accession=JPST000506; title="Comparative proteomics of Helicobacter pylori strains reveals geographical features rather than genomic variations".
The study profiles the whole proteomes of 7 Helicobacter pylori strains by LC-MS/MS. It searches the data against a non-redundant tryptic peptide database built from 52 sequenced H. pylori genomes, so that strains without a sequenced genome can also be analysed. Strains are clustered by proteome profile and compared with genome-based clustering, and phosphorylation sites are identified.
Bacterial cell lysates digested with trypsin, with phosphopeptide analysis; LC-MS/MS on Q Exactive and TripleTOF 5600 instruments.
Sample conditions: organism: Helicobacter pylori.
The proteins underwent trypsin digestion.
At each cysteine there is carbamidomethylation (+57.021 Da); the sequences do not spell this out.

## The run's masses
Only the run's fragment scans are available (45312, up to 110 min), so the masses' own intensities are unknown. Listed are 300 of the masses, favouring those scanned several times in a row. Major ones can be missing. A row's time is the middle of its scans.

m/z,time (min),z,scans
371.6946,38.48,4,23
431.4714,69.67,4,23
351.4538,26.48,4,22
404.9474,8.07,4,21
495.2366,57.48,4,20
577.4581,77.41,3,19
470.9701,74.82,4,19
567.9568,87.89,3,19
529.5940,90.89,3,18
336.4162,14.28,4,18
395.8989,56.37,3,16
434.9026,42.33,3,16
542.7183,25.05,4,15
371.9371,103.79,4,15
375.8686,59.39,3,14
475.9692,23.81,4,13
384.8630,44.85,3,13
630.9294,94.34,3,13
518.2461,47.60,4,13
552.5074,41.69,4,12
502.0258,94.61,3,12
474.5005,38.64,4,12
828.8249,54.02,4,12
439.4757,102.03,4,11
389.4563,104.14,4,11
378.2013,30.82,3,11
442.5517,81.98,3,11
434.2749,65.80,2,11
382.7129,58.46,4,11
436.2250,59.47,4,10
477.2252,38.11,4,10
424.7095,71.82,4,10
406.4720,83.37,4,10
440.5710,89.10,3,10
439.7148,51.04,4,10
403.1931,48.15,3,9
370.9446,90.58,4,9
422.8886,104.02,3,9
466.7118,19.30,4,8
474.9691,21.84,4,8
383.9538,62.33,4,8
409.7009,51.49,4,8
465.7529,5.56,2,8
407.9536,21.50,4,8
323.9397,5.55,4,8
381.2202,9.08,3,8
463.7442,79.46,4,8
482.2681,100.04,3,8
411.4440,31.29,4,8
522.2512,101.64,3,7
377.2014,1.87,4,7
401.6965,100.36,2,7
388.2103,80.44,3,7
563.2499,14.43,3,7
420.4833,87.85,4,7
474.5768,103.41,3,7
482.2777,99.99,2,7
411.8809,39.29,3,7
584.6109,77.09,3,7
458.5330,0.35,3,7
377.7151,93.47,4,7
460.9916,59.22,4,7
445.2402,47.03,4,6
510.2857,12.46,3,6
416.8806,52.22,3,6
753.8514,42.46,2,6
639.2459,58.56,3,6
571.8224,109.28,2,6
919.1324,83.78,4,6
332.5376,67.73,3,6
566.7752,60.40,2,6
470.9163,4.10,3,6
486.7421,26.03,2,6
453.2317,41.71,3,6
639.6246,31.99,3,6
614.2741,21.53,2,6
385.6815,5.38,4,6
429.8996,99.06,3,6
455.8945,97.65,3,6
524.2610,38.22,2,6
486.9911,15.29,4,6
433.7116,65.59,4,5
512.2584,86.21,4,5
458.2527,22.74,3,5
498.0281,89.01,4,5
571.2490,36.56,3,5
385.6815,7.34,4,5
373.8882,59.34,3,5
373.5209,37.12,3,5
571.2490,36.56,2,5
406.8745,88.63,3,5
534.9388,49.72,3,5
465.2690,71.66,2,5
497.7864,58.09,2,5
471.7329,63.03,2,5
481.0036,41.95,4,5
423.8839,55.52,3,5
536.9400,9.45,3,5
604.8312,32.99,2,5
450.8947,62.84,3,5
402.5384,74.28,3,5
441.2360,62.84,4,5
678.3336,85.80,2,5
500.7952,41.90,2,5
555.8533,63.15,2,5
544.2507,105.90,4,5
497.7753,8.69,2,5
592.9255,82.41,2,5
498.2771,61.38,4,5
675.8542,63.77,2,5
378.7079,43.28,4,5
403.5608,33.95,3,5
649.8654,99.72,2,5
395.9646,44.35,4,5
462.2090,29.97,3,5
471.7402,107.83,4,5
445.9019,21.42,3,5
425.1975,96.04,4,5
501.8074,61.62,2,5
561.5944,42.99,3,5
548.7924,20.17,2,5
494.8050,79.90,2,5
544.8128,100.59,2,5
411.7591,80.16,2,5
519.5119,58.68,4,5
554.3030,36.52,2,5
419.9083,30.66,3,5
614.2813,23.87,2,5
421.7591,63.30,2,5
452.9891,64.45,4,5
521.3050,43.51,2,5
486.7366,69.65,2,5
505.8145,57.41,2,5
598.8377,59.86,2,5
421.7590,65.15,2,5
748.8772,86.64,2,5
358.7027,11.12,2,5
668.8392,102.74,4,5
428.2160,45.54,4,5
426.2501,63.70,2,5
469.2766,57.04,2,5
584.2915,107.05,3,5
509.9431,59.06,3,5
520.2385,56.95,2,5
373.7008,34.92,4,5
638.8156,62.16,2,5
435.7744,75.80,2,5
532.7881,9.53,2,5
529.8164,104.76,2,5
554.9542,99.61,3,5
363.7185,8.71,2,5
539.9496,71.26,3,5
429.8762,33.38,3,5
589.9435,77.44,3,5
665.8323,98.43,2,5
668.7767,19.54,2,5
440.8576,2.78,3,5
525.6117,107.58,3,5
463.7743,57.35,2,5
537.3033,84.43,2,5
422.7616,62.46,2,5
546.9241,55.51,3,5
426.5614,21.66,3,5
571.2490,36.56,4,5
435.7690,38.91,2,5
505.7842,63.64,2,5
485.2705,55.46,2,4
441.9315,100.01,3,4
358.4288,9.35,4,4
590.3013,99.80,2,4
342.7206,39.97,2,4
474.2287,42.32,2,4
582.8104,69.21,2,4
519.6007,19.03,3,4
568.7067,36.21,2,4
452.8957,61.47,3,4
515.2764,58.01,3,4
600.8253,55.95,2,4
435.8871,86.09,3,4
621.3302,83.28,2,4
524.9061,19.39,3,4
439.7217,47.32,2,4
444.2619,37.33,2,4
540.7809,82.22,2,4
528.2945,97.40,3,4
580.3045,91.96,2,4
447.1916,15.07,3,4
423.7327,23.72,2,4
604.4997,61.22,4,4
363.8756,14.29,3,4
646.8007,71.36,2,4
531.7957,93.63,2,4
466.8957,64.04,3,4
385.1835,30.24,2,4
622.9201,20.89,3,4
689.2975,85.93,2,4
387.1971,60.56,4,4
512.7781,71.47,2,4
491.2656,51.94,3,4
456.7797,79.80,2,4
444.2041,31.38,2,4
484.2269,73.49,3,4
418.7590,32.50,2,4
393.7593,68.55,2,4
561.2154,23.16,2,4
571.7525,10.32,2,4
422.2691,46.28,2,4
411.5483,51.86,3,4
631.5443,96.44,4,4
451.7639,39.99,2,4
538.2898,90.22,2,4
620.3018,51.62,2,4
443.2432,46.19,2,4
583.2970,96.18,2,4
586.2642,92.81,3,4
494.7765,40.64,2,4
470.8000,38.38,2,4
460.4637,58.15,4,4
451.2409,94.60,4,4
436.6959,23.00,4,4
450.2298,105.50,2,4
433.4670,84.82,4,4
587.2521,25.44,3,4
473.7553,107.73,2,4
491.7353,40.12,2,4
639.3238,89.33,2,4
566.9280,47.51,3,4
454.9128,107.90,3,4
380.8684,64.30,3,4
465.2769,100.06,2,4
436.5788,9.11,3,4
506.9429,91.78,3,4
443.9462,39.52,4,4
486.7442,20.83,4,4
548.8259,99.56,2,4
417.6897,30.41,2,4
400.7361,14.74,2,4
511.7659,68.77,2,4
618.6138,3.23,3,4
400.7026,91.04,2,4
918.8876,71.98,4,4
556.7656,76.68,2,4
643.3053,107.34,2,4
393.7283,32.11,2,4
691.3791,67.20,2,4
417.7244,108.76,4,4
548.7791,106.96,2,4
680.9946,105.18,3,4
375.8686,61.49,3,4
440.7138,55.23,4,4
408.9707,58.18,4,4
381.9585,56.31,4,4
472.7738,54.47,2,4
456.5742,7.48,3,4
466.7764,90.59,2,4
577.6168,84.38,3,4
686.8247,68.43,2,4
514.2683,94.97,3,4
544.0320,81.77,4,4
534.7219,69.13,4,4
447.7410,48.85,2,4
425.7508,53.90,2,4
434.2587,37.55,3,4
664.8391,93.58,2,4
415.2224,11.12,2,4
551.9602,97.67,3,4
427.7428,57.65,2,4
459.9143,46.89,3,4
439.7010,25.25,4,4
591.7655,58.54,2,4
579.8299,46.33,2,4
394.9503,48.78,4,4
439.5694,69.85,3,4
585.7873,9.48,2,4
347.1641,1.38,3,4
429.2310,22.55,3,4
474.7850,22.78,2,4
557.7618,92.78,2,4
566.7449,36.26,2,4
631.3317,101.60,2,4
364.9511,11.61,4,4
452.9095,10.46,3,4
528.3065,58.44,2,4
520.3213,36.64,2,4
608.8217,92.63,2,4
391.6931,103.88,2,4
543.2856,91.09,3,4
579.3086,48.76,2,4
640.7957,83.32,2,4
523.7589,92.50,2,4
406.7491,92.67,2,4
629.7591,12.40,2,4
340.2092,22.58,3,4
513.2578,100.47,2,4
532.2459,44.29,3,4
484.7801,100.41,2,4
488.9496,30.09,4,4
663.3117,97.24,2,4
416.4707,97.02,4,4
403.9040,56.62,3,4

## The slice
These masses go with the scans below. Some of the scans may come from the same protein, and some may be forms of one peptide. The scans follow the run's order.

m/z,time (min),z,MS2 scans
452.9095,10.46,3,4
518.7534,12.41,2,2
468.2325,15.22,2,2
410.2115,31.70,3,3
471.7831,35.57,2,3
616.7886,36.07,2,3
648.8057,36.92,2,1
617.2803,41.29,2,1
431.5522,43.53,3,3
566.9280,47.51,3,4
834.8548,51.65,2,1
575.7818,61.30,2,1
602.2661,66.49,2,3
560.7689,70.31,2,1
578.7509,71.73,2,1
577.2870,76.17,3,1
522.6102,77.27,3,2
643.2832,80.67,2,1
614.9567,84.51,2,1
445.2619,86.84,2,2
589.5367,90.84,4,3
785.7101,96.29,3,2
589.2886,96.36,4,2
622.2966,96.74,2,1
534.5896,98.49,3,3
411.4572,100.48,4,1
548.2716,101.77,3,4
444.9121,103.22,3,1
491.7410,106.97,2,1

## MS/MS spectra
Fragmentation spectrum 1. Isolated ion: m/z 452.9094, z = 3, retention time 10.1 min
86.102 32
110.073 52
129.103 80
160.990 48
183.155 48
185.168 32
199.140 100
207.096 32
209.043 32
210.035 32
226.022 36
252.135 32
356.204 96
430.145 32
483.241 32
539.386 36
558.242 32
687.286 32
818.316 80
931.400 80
Top candidate: KVVVIMEHCNK
How sure: 80%
Other candidates: KVIVVMEHCNK (confidence 10%)
Different peptides fit this precursor.
From: a variant or close relative of Succinyl-CoA:3-ketoacid coenzyme A transferase subunit B (scoB, P56007), if the peptide is right
Assigned peaks, assuming the first:
110.073	immonium H
539.386	b5
558.242	y4
687.286	y5
818.316	y6
931.400	y7

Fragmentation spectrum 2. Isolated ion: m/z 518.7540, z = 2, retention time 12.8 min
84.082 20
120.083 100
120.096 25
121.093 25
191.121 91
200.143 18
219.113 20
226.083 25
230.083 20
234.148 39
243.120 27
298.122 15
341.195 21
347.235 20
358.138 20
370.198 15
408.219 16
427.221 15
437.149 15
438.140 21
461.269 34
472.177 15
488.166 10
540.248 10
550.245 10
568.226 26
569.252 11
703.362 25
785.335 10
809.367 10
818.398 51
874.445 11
Top candidate: AFDNQNLSK
How sure: 99%
Other candidates: none in contention
From: a variant or close relative of Protein translocase subunit SecA (secA, O25475)
Assigned peaks:
120.083	immonium F
191.121	a2
219.113	b2
234.148	y2
347.235	y3
358.138	internal-DNQ
461.269	y4
472.177	internal-DNQN
703.362	y6
818.398	y7

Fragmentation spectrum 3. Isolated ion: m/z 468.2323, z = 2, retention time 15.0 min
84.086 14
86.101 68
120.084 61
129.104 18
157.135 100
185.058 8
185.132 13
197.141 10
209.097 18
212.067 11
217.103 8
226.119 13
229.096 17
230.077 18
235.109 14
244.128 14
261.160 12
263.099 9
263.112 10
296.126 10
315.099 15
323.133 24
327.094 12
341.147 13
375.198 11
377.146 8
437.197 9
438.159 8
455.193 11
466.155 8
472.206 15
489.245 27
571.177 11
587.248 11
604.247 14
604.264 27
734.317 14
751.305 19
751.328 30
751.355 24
Top candidate: AIFDNNNK
How sure: 99%
Other candidates: none in contention
From: Polymer-forming cytoskeletal family protein (CV728_08170, A0A2T6VND7)
Assigned peaks:
129.104	y1-H2O
157.135	a2
185.132	b2
244.128	y2-NH3
261.160	y2
375.198	y3
377.146	internal-FDN
489.245	y4
587.248	y5-NH3
604.264	y5
734.317	y6-NH3
751.328	y6

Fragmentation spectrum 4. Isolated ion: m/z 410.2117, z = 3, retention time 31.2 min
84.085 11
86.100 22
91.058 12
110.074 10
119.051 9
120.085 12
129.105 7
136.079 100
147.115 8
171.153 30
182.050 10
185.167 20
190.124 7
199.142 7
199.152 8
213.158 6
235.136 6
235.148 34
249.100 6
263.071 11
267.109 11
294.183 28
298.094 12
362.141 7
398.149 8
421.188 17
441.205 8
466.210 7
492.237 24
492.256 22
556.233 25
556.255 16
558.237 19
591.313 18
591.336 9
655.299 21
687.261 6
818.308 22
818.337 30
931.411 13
Top candidate: VVVIMEHCNK
How sure: 98%
Other candidates: none in contention
From: a variant or close relative of Succinyl-CoA:3-ketoacid coenzyme A transferase subunit B (scoB, P56007)
Assigned peaks:
110.074	immonium H
147.115	y1
199.142	b2
421.188	y3
466.210	y7^2
558.237	y4
818.337	y6
931.411	y7

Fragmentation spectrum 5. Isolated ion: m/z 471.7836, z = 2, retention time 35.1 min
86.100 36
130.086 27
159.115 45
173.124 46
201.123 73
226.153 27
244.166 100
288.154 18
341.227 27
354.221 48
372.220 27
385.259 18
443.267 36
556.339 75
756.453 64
Top candidate: SVTVLAQPK
How sure: 99%
Other candidates: none in contention
From: a variant or close relative of Acriflavin resistance protein (BB413_05725, A0A2A6XGJ0)
Assigned peaks:
130.086	y1-NH3
159.115	a2
201.123	internal-VT
226.153	y2-H2O
244.166	y2
288.154	b3
372.220	y3
443.267	y4
556.339	y5
756.453	y7

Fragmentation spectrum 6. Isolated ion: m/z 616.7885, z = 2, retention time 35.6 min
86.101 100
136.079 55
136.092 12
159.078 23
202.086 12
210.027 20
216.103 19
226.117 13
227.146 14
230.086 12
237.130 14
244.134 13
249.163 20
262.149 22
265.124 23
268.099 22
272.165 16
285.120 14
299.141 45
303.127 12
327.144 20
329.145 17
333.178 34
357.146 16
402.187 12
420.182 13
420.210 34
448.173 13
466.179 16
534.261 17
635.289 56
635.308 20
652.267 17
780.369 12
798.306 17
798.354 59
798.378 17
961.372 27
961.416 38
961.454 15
Top candidate: TGIYYTNSADK
How sure: 99%
Other candidates: none in contention
From: a variant or close relative of Peptide methionine sulfoxide reductase MsrA/MsrB (msrAB, Q9ZMK8)
Assigned peaks:
136.079	immonium Y
159.078	b2
244.134	y2-H2O
272.165	b3
333.178	y3
420.210	y4
534.261	y5
635.308	y6
780.369	y7-H2O
798.354	y7
961.416	y8

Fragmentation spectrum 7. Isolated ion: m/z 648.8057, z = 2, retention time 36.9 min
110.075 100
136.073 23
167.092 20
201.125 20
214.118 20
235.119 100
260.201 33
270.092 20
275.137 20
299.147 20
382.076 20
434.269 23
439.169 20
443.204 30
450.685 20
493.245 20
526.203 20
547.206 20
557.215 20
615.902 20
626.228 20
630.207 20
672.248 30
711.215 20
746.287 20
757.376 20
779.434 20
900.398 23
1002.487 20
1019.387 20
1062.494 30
Top candidate: no reliable match

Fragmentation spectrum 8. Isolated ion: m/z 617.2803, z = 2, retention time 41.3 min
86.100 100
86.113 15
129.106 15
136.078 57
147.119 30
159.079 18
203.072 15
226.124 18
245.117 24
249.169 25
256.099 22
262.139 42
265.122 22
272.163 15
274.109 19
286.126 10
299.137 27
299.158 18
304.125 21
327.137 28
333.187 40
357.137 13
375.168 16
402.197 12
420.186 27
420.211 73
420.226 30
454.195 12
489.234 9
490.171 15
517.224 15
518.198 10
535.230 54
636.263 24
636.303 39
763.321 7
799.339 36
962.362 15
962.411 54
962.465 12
Against scan 6, the neutral mass is about 0.98 Da heavier. Shared peaks include that scan's b2, b3 and y4. Moved by the same mass: scan 6's y7 to 799.339, y8 to 962.411.
Top candidate: TGIYYTN(deam)SADK
How sure: 98%
Other candidates: none in contention
From: a variant or close relative of Peptide methionine sulfoxide reductase MsrA/MsrB (msrAB, Q9ZMK8)
Assigned peaks:
136.078	immonium Y
159.079	b2
245.117	y2-NH3
262.139	y2
272.163	b3
402.197	y4-H2O
420.211	y4
517.224	y5-H2O
535.230	y5
799.339	y7
962.411	y8

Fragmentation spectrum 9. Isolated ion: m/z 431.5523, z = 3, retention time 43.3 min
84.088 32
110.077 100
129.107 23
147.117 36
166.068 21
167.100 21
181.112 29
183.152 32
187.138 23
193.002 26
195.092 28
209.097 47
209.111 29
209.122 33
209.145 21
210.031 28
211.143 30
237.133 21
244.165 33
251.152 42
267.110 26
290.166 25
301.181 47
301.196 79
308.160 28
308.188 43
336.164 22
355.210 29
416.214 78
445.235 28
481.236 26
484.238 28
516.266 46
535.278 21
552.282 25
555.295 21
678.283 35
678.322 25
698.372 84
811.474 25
Top candidate: AHLGHVFN(deam)DGPK
How sure: 45%
Other candidates: none in contention
From: Peptide methionine sulfoxide reductase MsrA/MsrB (msrAB, Q9ZMK8), if the peptide is right
Assigned peaks:
181.112	a2
244.165	y2
416.214	y4
516.266	b5
678.322	y6

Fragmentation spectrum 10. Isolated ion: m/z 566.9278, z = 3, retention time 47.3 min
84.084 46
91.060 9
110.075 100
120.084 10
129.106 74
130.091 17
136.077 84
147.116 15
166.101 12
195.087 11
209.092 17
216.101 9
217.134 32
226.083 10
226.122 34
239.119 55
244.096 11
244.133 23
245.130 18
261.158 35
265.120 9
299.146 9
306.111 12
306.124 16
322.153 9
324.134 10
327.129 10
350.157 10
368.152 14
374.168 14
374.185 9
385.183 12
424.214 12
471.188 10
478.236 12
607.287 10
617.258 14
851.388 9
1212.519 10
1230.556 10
Top candidate: HTEKPFENEYYNK
How sure: 90%
Other candidates: none in contention
From: Peptide methionine sulfoxide reductase MsrA/MsrB (msrAB, Q9ZMK8)
Assigned peaks:
136.077	immonium Y
244.133	y2-NH3
261.158	y2
350.157	y5-NH3^2
368.152	b3
424.214	y3
478.236	b4-H2O
617.258	internal-PFENE
851.388	b7-H2O

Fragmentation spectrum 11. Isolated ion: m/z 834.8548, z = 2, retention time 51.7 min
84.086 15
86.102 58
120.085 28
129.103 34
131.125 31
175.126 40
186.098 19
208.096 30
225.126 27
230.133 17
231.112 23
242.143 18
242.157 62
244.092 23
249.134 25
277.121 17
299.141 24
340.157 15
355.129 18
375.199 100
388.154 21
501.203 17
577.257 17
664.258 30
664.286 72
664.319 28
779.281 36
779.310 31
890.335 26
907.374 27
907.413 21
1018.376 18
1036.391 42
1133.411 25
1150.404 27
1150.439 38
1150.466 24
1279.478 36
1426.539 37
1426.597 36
Top candidate: IQFEDEQDSSDAER
How sure: 50%
Other candidates: IQFENEQDSSDAER isolated at M+1 (confidence 40%)
Different peptides fit this precursor.
From: Protein translocase subunit SecA (secA, O25475) (or a close relative), if the peptide is right
Assigned peaks, assuming the first:
225.126	b2-NH3
375.199	y3
577.257	y5
664.286	y6
779.310	y7
890.335	y8-NH3
907.374	y8

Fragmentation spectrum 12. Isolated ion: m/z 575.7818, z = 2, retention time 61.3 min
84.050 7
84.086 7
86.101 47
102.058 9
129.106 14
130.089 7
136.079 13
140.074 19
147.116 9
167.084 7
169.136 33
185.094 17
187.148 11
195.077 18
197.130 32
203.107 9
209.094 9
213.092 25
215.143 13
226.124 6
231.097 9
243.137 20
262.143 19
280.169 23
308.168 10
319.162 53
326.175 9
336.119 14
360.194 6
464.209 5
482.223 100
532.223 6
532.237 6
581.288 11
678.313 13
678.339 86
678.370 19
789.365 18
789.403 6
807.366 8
Top candidate: TELEREM(ox)AR
How sure: 35%
Other candidates: none in contention
From: Myosin-15 (HG562_00280, A0AAE7PKZ4), if the peptide is right
Assigned peaks:
231.097	b2
326.175	b3-H2O
678.339	y5
789.365	y6-H2O
807.366	y6

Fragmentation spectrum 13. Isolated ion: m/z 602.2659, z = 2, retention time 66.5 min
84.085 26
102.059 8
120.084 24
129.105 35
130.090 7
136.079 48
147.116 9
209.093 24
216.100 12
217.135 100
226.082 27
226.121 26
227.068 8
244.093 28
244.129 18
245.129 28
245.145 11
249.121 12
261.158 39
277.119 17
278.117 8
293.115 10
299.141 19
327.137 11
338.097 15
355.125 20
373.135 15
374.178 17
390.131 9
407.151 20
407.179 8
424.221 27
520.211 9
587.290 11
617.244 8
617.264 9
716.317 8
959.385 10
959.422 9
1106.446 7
Top candidate: PFENEYYNK
How sure: 99%
Other candidates: none in contention
From: Peptide methionine sulfoxide reductase MsrA/MsrB (msrAB, Q9ZMK8)
Assigned peaks:
120.084	immonium F
129.105	y1-H2O
130.090	y1-NH3
136.079	immonium Y
147.116	y1
217.135	a2
244.129	y2-NH3
245.129	b2
261.158	y2
374.178	b3
407.179	y6-NH3^2
424.221	y3
520.211	internal-FENE
587.290	y4
617.264	b5
716.317	y5
959.422	y7

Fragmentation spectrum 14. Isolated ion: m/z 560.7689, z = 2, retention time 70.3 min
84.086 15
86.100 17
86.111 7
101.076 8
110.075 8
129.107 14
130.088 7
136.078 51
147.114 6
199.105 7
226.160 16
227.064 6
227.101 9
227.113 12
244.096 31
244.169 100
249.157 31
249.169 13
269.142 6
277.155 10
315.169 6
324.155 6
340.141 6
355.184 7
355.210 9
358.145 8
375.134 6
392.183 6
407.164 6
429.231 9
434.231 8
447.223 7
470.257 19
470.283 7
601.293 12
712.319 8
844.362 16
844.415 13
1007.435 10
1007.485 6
Top candidate: LYDQMPEPK
How sure: 99%
Other candidates: none in contention
From: NADH-quinone oxidoreductase subunit B (nuoB, O25851)
Assigned peaks:
130.088	y1-NH3
136.078	immonium Y
147.114	y1
227.101	internal-PE
244.169	y2
249.157	a2
277.155	b2
324.155	internal-PEP
358.145	internal-MPE
375.134	internal-DQM
392.183	b3
470.257	y4
601.293	y5
1007.435	y8

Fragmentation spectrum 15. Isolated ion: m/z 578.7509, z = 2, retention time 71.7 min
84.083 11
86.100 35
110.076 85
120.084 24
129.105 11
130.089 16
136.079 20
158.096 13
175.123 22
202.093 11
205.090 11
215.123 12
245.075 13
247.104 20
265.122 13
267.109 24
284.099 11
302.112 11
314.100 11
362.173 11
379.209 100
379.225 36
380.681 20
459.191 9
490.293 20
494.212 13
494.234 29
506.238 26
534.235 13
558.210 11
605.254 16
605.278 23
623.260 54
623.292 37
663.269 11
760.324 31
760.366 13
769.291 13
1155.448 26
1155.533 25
Top candidate: (pyro)-QGDLHEDGFR
How sure: 90%
Other candidates: none in contention
From: Alginate lyase family protein (RGC63_02975, A0AAW9KGW3)
Assigned peaks:
379.209	y3
494.234	y4
534.235	b5
605.278	y5-H2O
663.269	b6
760.324	y6

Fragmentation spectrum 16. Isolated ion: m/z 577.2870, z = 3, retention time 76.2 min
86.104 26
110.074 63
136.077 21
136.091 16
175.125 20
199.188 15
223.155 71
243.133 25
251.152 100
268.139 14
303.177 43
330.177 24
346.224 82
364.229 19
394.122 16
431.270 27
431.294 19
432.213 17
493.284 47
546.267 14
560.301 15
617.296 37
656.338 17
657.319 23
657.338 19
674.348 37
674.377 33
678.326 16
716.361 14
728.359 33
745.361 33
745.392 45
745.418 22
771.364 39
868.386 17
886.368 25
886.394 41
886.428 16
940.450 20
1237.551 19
Top candidate: HLLEYDDVANEQRK
How sure: 99%
Other candidates: none in contention
From: Protein translocase subunit SecA (secA, O25475)
Assigned peaks:
110.074	immonium H
136.077	immonium Y
223.155	a2
243.133	internal-LE
251.152	b2
346.224	b3-H2O
364.229	b3
394.122	internal-YDD
431.270	y3
493.284	b4
656.338	b5
657.338	y5-NH3
674.348	y5
728.359	y6-NH3
745.392	y6
771.364	b6
868.386	b7-H2O
886.394	b7

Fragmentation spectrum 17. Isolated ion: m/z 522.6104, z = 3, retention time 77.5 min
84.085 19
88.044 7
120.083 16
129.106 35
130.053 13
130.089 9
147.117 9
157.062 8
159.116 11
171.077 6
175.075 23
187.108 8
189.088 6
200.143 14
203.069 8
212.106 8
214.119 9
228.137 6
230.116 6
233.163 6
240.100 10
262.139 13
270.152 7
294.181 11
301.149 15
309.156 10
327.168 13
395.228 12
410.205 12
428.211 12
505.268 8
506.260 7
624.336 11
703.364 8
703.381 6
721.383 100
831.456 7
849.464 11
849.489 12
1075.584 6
Top candidate: DSTSVNLKPTQTFK
How sure: 90%
Other candidates: none in contention
From: a variant or close relative of Glutamyl-tRNA(Gln) amidotransferase subunit A (gatA, P56114)
Assigned peaks:
120.083	immonium F
130.089	y1-NH3
171.077	internal-ST-H2O
175.075	a2
187.108	internal-SV
189.088	internal-ST
203.069	b2
214.119	internal-VN
230.116	internal-TQ
294.181	y2
301.149	internal-SVN
309.156	internal-PTQ-H2O
327.168	internal-PTQ
395.228	y3
428.211	internal-PTQT
505.268	y4-H2O
506.260	y4-NH3
624.336	y5
703.381	y6-H2O
721.383	y6
831.456	y7-H2O
849.489	y7

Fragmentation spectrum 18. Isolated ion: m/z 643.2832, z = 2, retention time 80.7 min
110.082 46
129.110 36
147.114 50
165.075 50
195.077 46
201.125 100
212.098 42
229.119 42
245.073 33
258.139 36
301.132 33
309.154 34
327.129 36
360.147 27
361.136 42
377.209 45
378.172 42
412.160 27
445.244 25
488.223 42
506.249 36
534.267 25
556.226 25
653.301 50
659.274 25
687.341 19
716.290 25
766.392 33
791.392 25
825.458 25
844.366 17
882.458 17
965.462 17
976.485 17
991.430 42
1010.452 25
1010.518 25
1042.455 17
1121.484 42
Top candidate: M(ox)QDELFETEK
How sure: 99%
Other candidates: none in contention
From: Exodeoxyribonuclease VII small subunit (RGC53_01750, A0AAW8XGK4)
Assigned peaks:
147.114	y1
327.129	b3-CH4SO
377.209	y3
506.249	y4
653.301	y5
766.392	y6
1010.452	y8
1121.484	y9-NH3

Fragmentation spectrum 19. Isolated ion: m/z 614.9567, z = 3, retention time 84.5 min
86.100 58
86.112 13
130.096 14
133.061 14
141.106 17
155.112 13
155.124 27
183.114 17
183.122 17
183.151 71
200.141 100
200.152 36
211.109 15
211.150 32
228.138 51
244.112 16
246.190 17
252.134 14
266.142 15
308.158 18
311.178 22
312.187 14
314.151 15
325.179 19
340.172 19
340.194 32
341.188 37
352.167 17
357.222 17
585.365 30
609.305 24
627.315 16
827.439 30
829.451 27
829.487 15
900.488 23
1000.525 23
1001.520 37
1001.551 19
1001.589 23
Top candidate: unassigned

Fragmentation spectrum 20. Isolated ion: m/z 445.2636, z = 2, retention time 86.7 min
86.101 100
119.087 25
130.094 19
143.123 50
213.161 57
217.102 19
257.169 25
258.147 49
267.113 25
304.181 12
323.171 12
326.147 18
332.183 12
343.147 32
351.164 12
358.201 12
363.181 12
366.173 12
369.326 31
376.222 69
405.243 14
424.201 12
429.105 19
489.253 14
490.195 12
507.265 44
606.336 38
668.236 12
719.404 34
Top candidate: GLLVMTQK
How sure: 98%
Other candidates: none in contention
From: Ribosomal RNA small subunit methyltransferase A (rsmA, O25972)
Assigned peaks:
258.147	y2-NH3
376.222	y3
489.253	y4-H2O
507.265	y4
606.336	y5
719.404	y6

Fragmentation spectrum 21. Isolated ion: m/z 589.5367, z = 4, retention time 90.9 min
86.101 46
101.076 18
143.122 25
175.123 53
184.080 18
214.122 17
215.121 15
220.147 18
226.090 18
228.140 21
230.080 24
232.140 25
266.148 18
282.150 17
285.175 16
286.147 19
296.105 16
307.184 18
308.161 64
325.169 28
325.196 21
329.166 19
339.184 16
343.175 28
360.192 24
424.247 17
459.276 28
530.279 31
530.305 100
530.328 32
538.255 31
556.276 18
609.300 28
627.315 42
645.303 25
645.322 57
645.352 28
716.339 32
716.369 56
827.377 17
Top candidate: NPISGSAVNSAGIDNNQAN(deam)AVQGR
How sure: 90%
Other candidates: none in contention
From: Outer membrane protein (BB406_06475, A0AAE5U887)
Assigned peaks:
230.080	internal-DN
232.140	y2
308.161	b3-NH3
343.175	y3-NH3
360.192	y3
459.276	y4
530.305	y5
538.255	b6-H2O
556.276	b6
609.300	b7-H2O
627.315	b7
645.322	y6
716.369	y7

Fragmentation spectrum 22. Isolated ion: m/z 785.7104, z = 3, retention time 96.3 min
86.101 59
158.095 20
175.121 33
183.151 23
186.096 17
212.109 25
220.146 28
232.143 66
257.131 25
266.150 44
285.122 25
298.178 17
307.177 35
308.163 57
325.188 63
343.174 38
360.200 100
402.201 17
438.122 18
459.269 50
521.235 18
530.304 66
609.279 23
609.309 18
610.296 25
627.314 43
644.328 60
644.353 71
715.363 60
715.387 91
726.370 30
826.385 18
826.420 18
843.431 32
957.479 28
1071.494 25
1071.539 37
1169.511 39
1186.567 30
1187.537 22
The same neutral mass as scan 21, in a different charge state, but 5 min later. A modification may sit on another residue here, which would move the fragments between the two sites. Recurring here: scan 21's b7, y2, y3, y4 and y5.
Top candidate: NPISGSAVN(deam)SAGIDNNQANAVQGR
How sure: 50%
Other candidates: NPISGSAVNSAGIDNNQANAVQGR isolated at M+1 (confidence 40%)
A deamidated peptide is hard to tell from a heavier isotope of the unmodified one.
From: Outer membrane protein (BB406_06475, A0AAE5U887)
Assigned peaks, assuming the first:
158.095	y1-NH3
175.121	y1
232.143	y2
298.178	internal-PIS
307.177	b3-H2O
308.163	b3-NH3
325.188	b3
343.174	y3-NH3
360.200	y3
459.269	y4
530.304	y5
609.309	b7-H2O
627.314	b7
644.353	y6
715.387	y7
726.370	b8
826.420	y8-NH3
843.431	y8
957.479	y9
1071.539	y10
1169.511	y11-NH3
1186.567	y11

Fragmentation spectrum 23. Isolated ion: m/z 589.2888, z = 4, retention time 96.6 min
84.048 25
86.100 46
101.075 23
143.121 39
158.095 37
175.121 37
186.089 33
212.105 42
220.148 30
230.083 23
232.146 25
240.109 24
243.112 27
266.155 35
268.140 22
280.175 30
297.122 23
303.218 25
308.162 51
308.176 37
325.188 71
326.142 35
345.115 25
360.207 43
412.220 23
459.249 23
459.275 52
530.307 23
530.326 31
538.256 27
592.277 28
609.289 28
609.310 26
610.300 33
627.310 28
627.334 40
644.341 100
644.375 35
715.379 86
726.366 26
Against scan 21, the neutral mass is about 0.99 Da lighter. Shared peaks include scan 21's b7, y4 and y5. Moved by the same mass: scan 21's y6 to 644.341, y7 to 715.379.
Top candidate: NPISGSAVNSAGIDNNQANAVQGR
How sure: 90%
Other candidates: none in contention
From: Outer membrane protein (BB406_06475, A0AAE5U887)
Assigned peaks:
158.095	y1-NH3
175.121	y1
186.089	internal-AN
212.105	b2
308.162	b3-NH3
325.188	b3
412.220	b4
459.275	y4
530.307	y5
538.256	b6-H2O
609.289	b7-H2O
627.310	b7
644.341	y6
715.379	y7
726.366	b8

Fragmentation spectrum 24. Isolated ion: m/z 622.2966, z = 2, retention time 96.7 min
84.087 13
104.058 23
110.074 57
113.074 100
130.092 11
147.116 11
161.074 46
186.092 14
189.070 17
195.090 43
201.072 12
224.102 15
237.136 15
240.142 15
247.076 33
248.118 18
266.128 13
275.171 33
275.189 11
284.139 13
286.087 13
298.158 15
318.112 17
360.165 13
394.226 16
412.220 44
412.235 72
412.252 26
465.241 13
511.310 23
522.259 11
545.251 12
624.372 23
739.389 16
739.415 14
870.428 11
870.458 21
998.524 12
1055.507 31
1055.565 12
Top candidate: GMGGAMDLVHGAK
How sure: 99%
Other candidates: none in contention
From: Succinyl-CoA:3-ketoacid coenzyme A transferase subunit B (scoB, P56007)
Assigned peaks:
110.074	immonium H
147.116	y1
161.074	a2
189.070	b2
266.128	internal-HGA
275.171	y3
318.112	internal-AMD
394.226	y4-H2O
412.235	y4
511.310	y5
624.372	y6
739.415	y7
870.458	y8
998.524	y10

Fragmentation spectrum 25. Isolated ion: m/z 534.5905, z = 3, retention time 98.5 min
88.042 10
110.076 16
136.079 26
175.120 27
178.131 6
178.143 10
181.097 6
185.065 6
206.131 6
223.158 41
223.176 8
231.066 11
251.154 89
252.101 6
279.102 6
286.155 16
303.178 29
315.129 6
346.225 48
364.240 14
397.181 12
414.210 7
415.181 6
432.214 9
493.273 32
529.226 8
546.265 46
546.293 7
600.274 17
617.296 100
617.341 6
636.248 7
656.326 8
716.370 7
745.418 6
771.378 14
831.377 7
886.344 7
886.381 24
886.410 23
Against scan 16, the neutral mass is about 128.09 Da lighter. Recurring here: that scan's b2, b4, b6 and b7. Shifted by that mass: that scan's y3 to 303.178 (y2 here), y5 to 546.265 (y4 here), y6 to 617.296 (y5 here).
Top candidate: HLLEYDDVANEQR
How sure: 99%
Other candidates: none in contention
From: Protein translocase subunit SecA (secA, O25475)
Assigned peaks:
175.120	y1
223.158	a2
251.154	b2
286.155	y2-NH3
303.178	y2
315.129	internal-ANE
346.225	b3-H2O
364.240	b3
414.210	y3-H2O
432.214	y3
493.273	b4
546.265	y4
600.274	y5-NH3
617.296	y5
716.370	y6
771.378	b6
886.381	b7

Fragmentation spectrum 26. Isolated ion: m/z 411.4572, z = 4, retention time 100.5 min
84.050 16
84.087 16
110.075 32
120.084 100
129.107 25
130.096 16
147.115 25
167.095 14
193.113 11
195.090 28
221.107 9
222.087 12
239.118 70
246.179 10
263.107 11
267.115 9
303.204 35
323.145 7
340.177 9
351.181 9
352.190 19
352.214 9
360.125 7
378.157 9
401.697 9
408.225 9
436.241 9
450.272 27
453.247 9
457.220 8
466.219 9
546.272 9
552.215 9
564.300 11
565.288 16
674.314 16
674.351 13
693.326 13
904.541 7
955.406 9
Top candidate: THIGQHQEFDFGVK
How sure: 99%
Other candidates: none in contention
From: Outer membrane protein (F7218_06630, A0A7K1P1F7)
Assigned peaks:
147.115	y1
221.107	b2-H2O
239.118	b2
246.179	y2
303.204	y3
323.145	internal-GQH
401.697	b7^2
450.272	y4
457.220	b8-H2O^2
466.219	b8^2
565.288	y5

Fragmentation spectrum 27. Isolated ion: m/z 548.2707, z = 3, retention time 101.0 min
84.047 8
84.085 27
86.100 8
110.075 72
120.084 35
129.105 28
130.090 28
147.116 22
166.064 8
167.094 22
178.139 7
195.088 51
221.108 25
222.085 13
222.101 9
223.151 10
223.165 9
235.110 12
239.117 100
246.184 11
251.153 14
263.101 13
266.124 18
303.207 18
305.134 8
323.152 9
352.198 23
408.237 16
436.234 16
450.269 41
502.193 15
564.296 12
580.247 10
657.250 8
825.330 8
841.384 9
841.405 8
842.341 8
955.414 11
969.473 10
Same neutral mass as scan 26, at another charge. Shared peaks include that scan's b2, y1, y2, y3 and y4.
Top candidate: THIGQHQEFDFGVK
How sure: 99%
Other candidates: none in contention
From: Outer membrane protein (F7218_06630, A0A7K1P1F7)
Assigned peaks:
110.075	immonium H
120.084	immonium F
129.105	y1-H2O
147.116	y1
221.108	b2-H2O
239.117	b2
246.184	y2
303.207	y3
352.198	b3
436.234	internal-HIGQ
450.269	y4
841.405	y7
969.473	y8

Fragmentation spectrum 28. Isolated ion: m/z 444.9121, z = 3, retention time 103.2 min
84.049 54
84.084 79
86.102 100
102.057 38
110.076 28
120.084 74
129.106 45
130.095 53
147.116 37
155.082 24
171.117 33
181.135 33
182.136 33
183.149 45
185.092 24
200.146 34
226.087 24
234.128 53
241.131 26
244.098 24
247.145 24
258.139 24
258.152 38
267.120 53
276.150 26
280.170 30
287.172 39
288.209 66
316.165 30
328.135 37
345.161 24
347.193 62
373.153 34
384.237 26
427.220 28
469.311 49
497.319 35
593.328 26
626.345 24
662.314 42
Top candidate: KASPIENFVAEK
How sure: 90%
Other candidates: none in contention
From: Protein translocase subunit SecA (secA, O25475)
Assigned peaks:
287.172	b3
347.193	y3
593.328	y5
626.345	b6

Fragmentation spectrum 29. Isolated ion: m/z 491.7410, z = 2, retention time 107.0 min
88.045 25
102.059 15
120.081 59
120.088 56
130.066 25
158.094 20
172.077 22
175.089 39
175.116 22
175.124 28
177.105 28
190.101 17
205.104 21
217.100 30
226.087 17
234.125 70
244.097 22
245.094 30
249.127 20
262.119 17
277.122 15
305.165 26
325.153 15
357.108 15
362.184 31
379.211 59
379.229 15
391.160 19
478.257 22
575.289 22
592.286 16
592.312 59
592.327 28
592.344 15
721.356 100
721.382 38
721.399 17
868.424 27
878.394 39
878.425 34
Top candidate: NFENVGFR
How sure: 99%
Other candidates: none in contention
From: Membrane protein (AA977_04330, A0A1A9HFP0)
Assigned peaks:
120.081	immonium F
158.094	y1-NH3
175.116	y1
234.125	a2
245.094	b2-NH3
262.119	b2
305.165	y2-NH3
362.184	y3-NH3
379.211	y3
391.160	b3
575.289	y5-NH3
592.327	y5
721.356	y6
868.424	y7

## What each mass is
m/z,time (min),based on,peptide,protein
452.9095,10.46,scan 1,KVVVIMEHCNK (uncertain),"a variant or close relative of scoB, if the peptide is right"
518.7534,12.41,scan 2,AFDNQNLSK,a variant or close relative of secA
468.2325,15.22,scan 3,AIFDNNNK,Polymer-forming cytoskeletal family protein (A0A2T6VND7)
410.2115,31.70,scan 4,VVVIMEHCNK,a variant or close relative of scoB
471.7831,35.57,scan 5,SVTVLAQPK,a variant or close relative of Acriflavin resistance protein (A0A2A6XGJ0)
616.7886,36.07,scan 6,TGIYYTNSADK,a variant or close relative of msrAB
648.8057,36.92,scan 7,unassigned,-
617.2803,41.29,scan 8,TGIYYTN(deam)SADK,a variant or close relative of msrAB
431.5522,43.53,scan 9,AHLGHVFN(deam)DGPK (only a guess),"msrAB, if the peptide is right"
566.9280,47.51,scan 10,HTEKPFENEYYNK,msrAB
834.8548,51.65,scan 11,IQFEDEQDSSDAER (only a guess),"secA (or a close relative), if the peptide is right"
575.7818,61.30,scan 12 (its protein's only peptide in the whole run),TELEREM(ox)AR (only a guess),"Myosin-15 (A0AAE7PKZ4), if the peptide is right (rests on one peptide)"
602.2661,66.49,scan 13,PFENEYYNK,msrAB
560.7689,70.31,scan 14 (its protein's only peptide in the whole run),LYDQMPEPK,nuoB (rests on one peptide)
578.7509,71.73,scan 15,(pyro)-QGDLHEDGFR,Alginate lyase family protein (A0AAW9KGW3)
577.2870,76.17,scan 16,HLLEYDDVANEQRK,secA
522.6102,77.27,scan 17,DSTSVNLKPTQTFK,a variant or close relative of gatA
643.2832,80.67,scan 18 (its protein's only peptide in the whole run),M(ox)QDELFETEK,Exodeoxyribonuclease VII small subunit (A0AAW8XGK4) (rests on one peptide)
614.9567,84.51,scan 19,unassigned,-
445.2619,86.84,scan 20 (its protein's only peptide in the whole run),GLLVMTQK,rsmA (rests on one peptide)
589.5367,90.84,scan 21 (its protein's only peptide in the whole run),NPISGSAVNSAGIDNNQAN(deam)AVQGR,Outer membrane protein (A0AAE5U887) (rests on one peptide)
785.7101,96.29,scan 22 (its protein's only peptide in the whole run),NPISGSAVN(deam)SAGIDNNQANAVQGR (uncertain),Outer membrane protein (A0AAE5U887) (rests on one peptide)
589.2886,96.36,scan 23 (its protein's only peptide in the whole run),NPISGSAVNSAGIDNNQANAVQGR,Outer membrane protein (A0AAE5U887) (rests on one peptide)
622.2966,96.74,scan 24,GMGGAMDLVHGAK,scoB
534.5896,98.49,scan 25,HLLEYDDVANEQR,secA
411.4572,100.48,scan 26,THIGQHQEFDFGVK,Outer membrane protein (A0A7K1P1F7)
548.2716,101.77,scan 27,THIGQHQEFDFGVK,Outer membrane protein (A0A7K1P1F7)
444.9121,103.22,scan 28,KASPIENFVAEK,secA
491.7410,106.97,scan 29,NFENVGFR,Membrane protein (A0A1A9HFP0)

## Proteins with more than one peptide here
- Scans 2, 16, 25 and 28: 4 peptides of Protein translocase subunit SecA (secA, O25475) or of its close relatives. Scan 11 may belong here too.
- Scans 4 and 24: 2 peptides of Succinyl-CoA:3-ketoacid coenzyme A transferase subunit B (scoB, P56007) or of its close relatives. Scan 1 may belong here too.
- Scans 6, 8, 10 and 13: 3 peptides of Peptide methionine sulfoxide reductase MsrA/MsrB (msrAB, Q9ZMK8) or of its close relatives. Scan 9 may belong here too.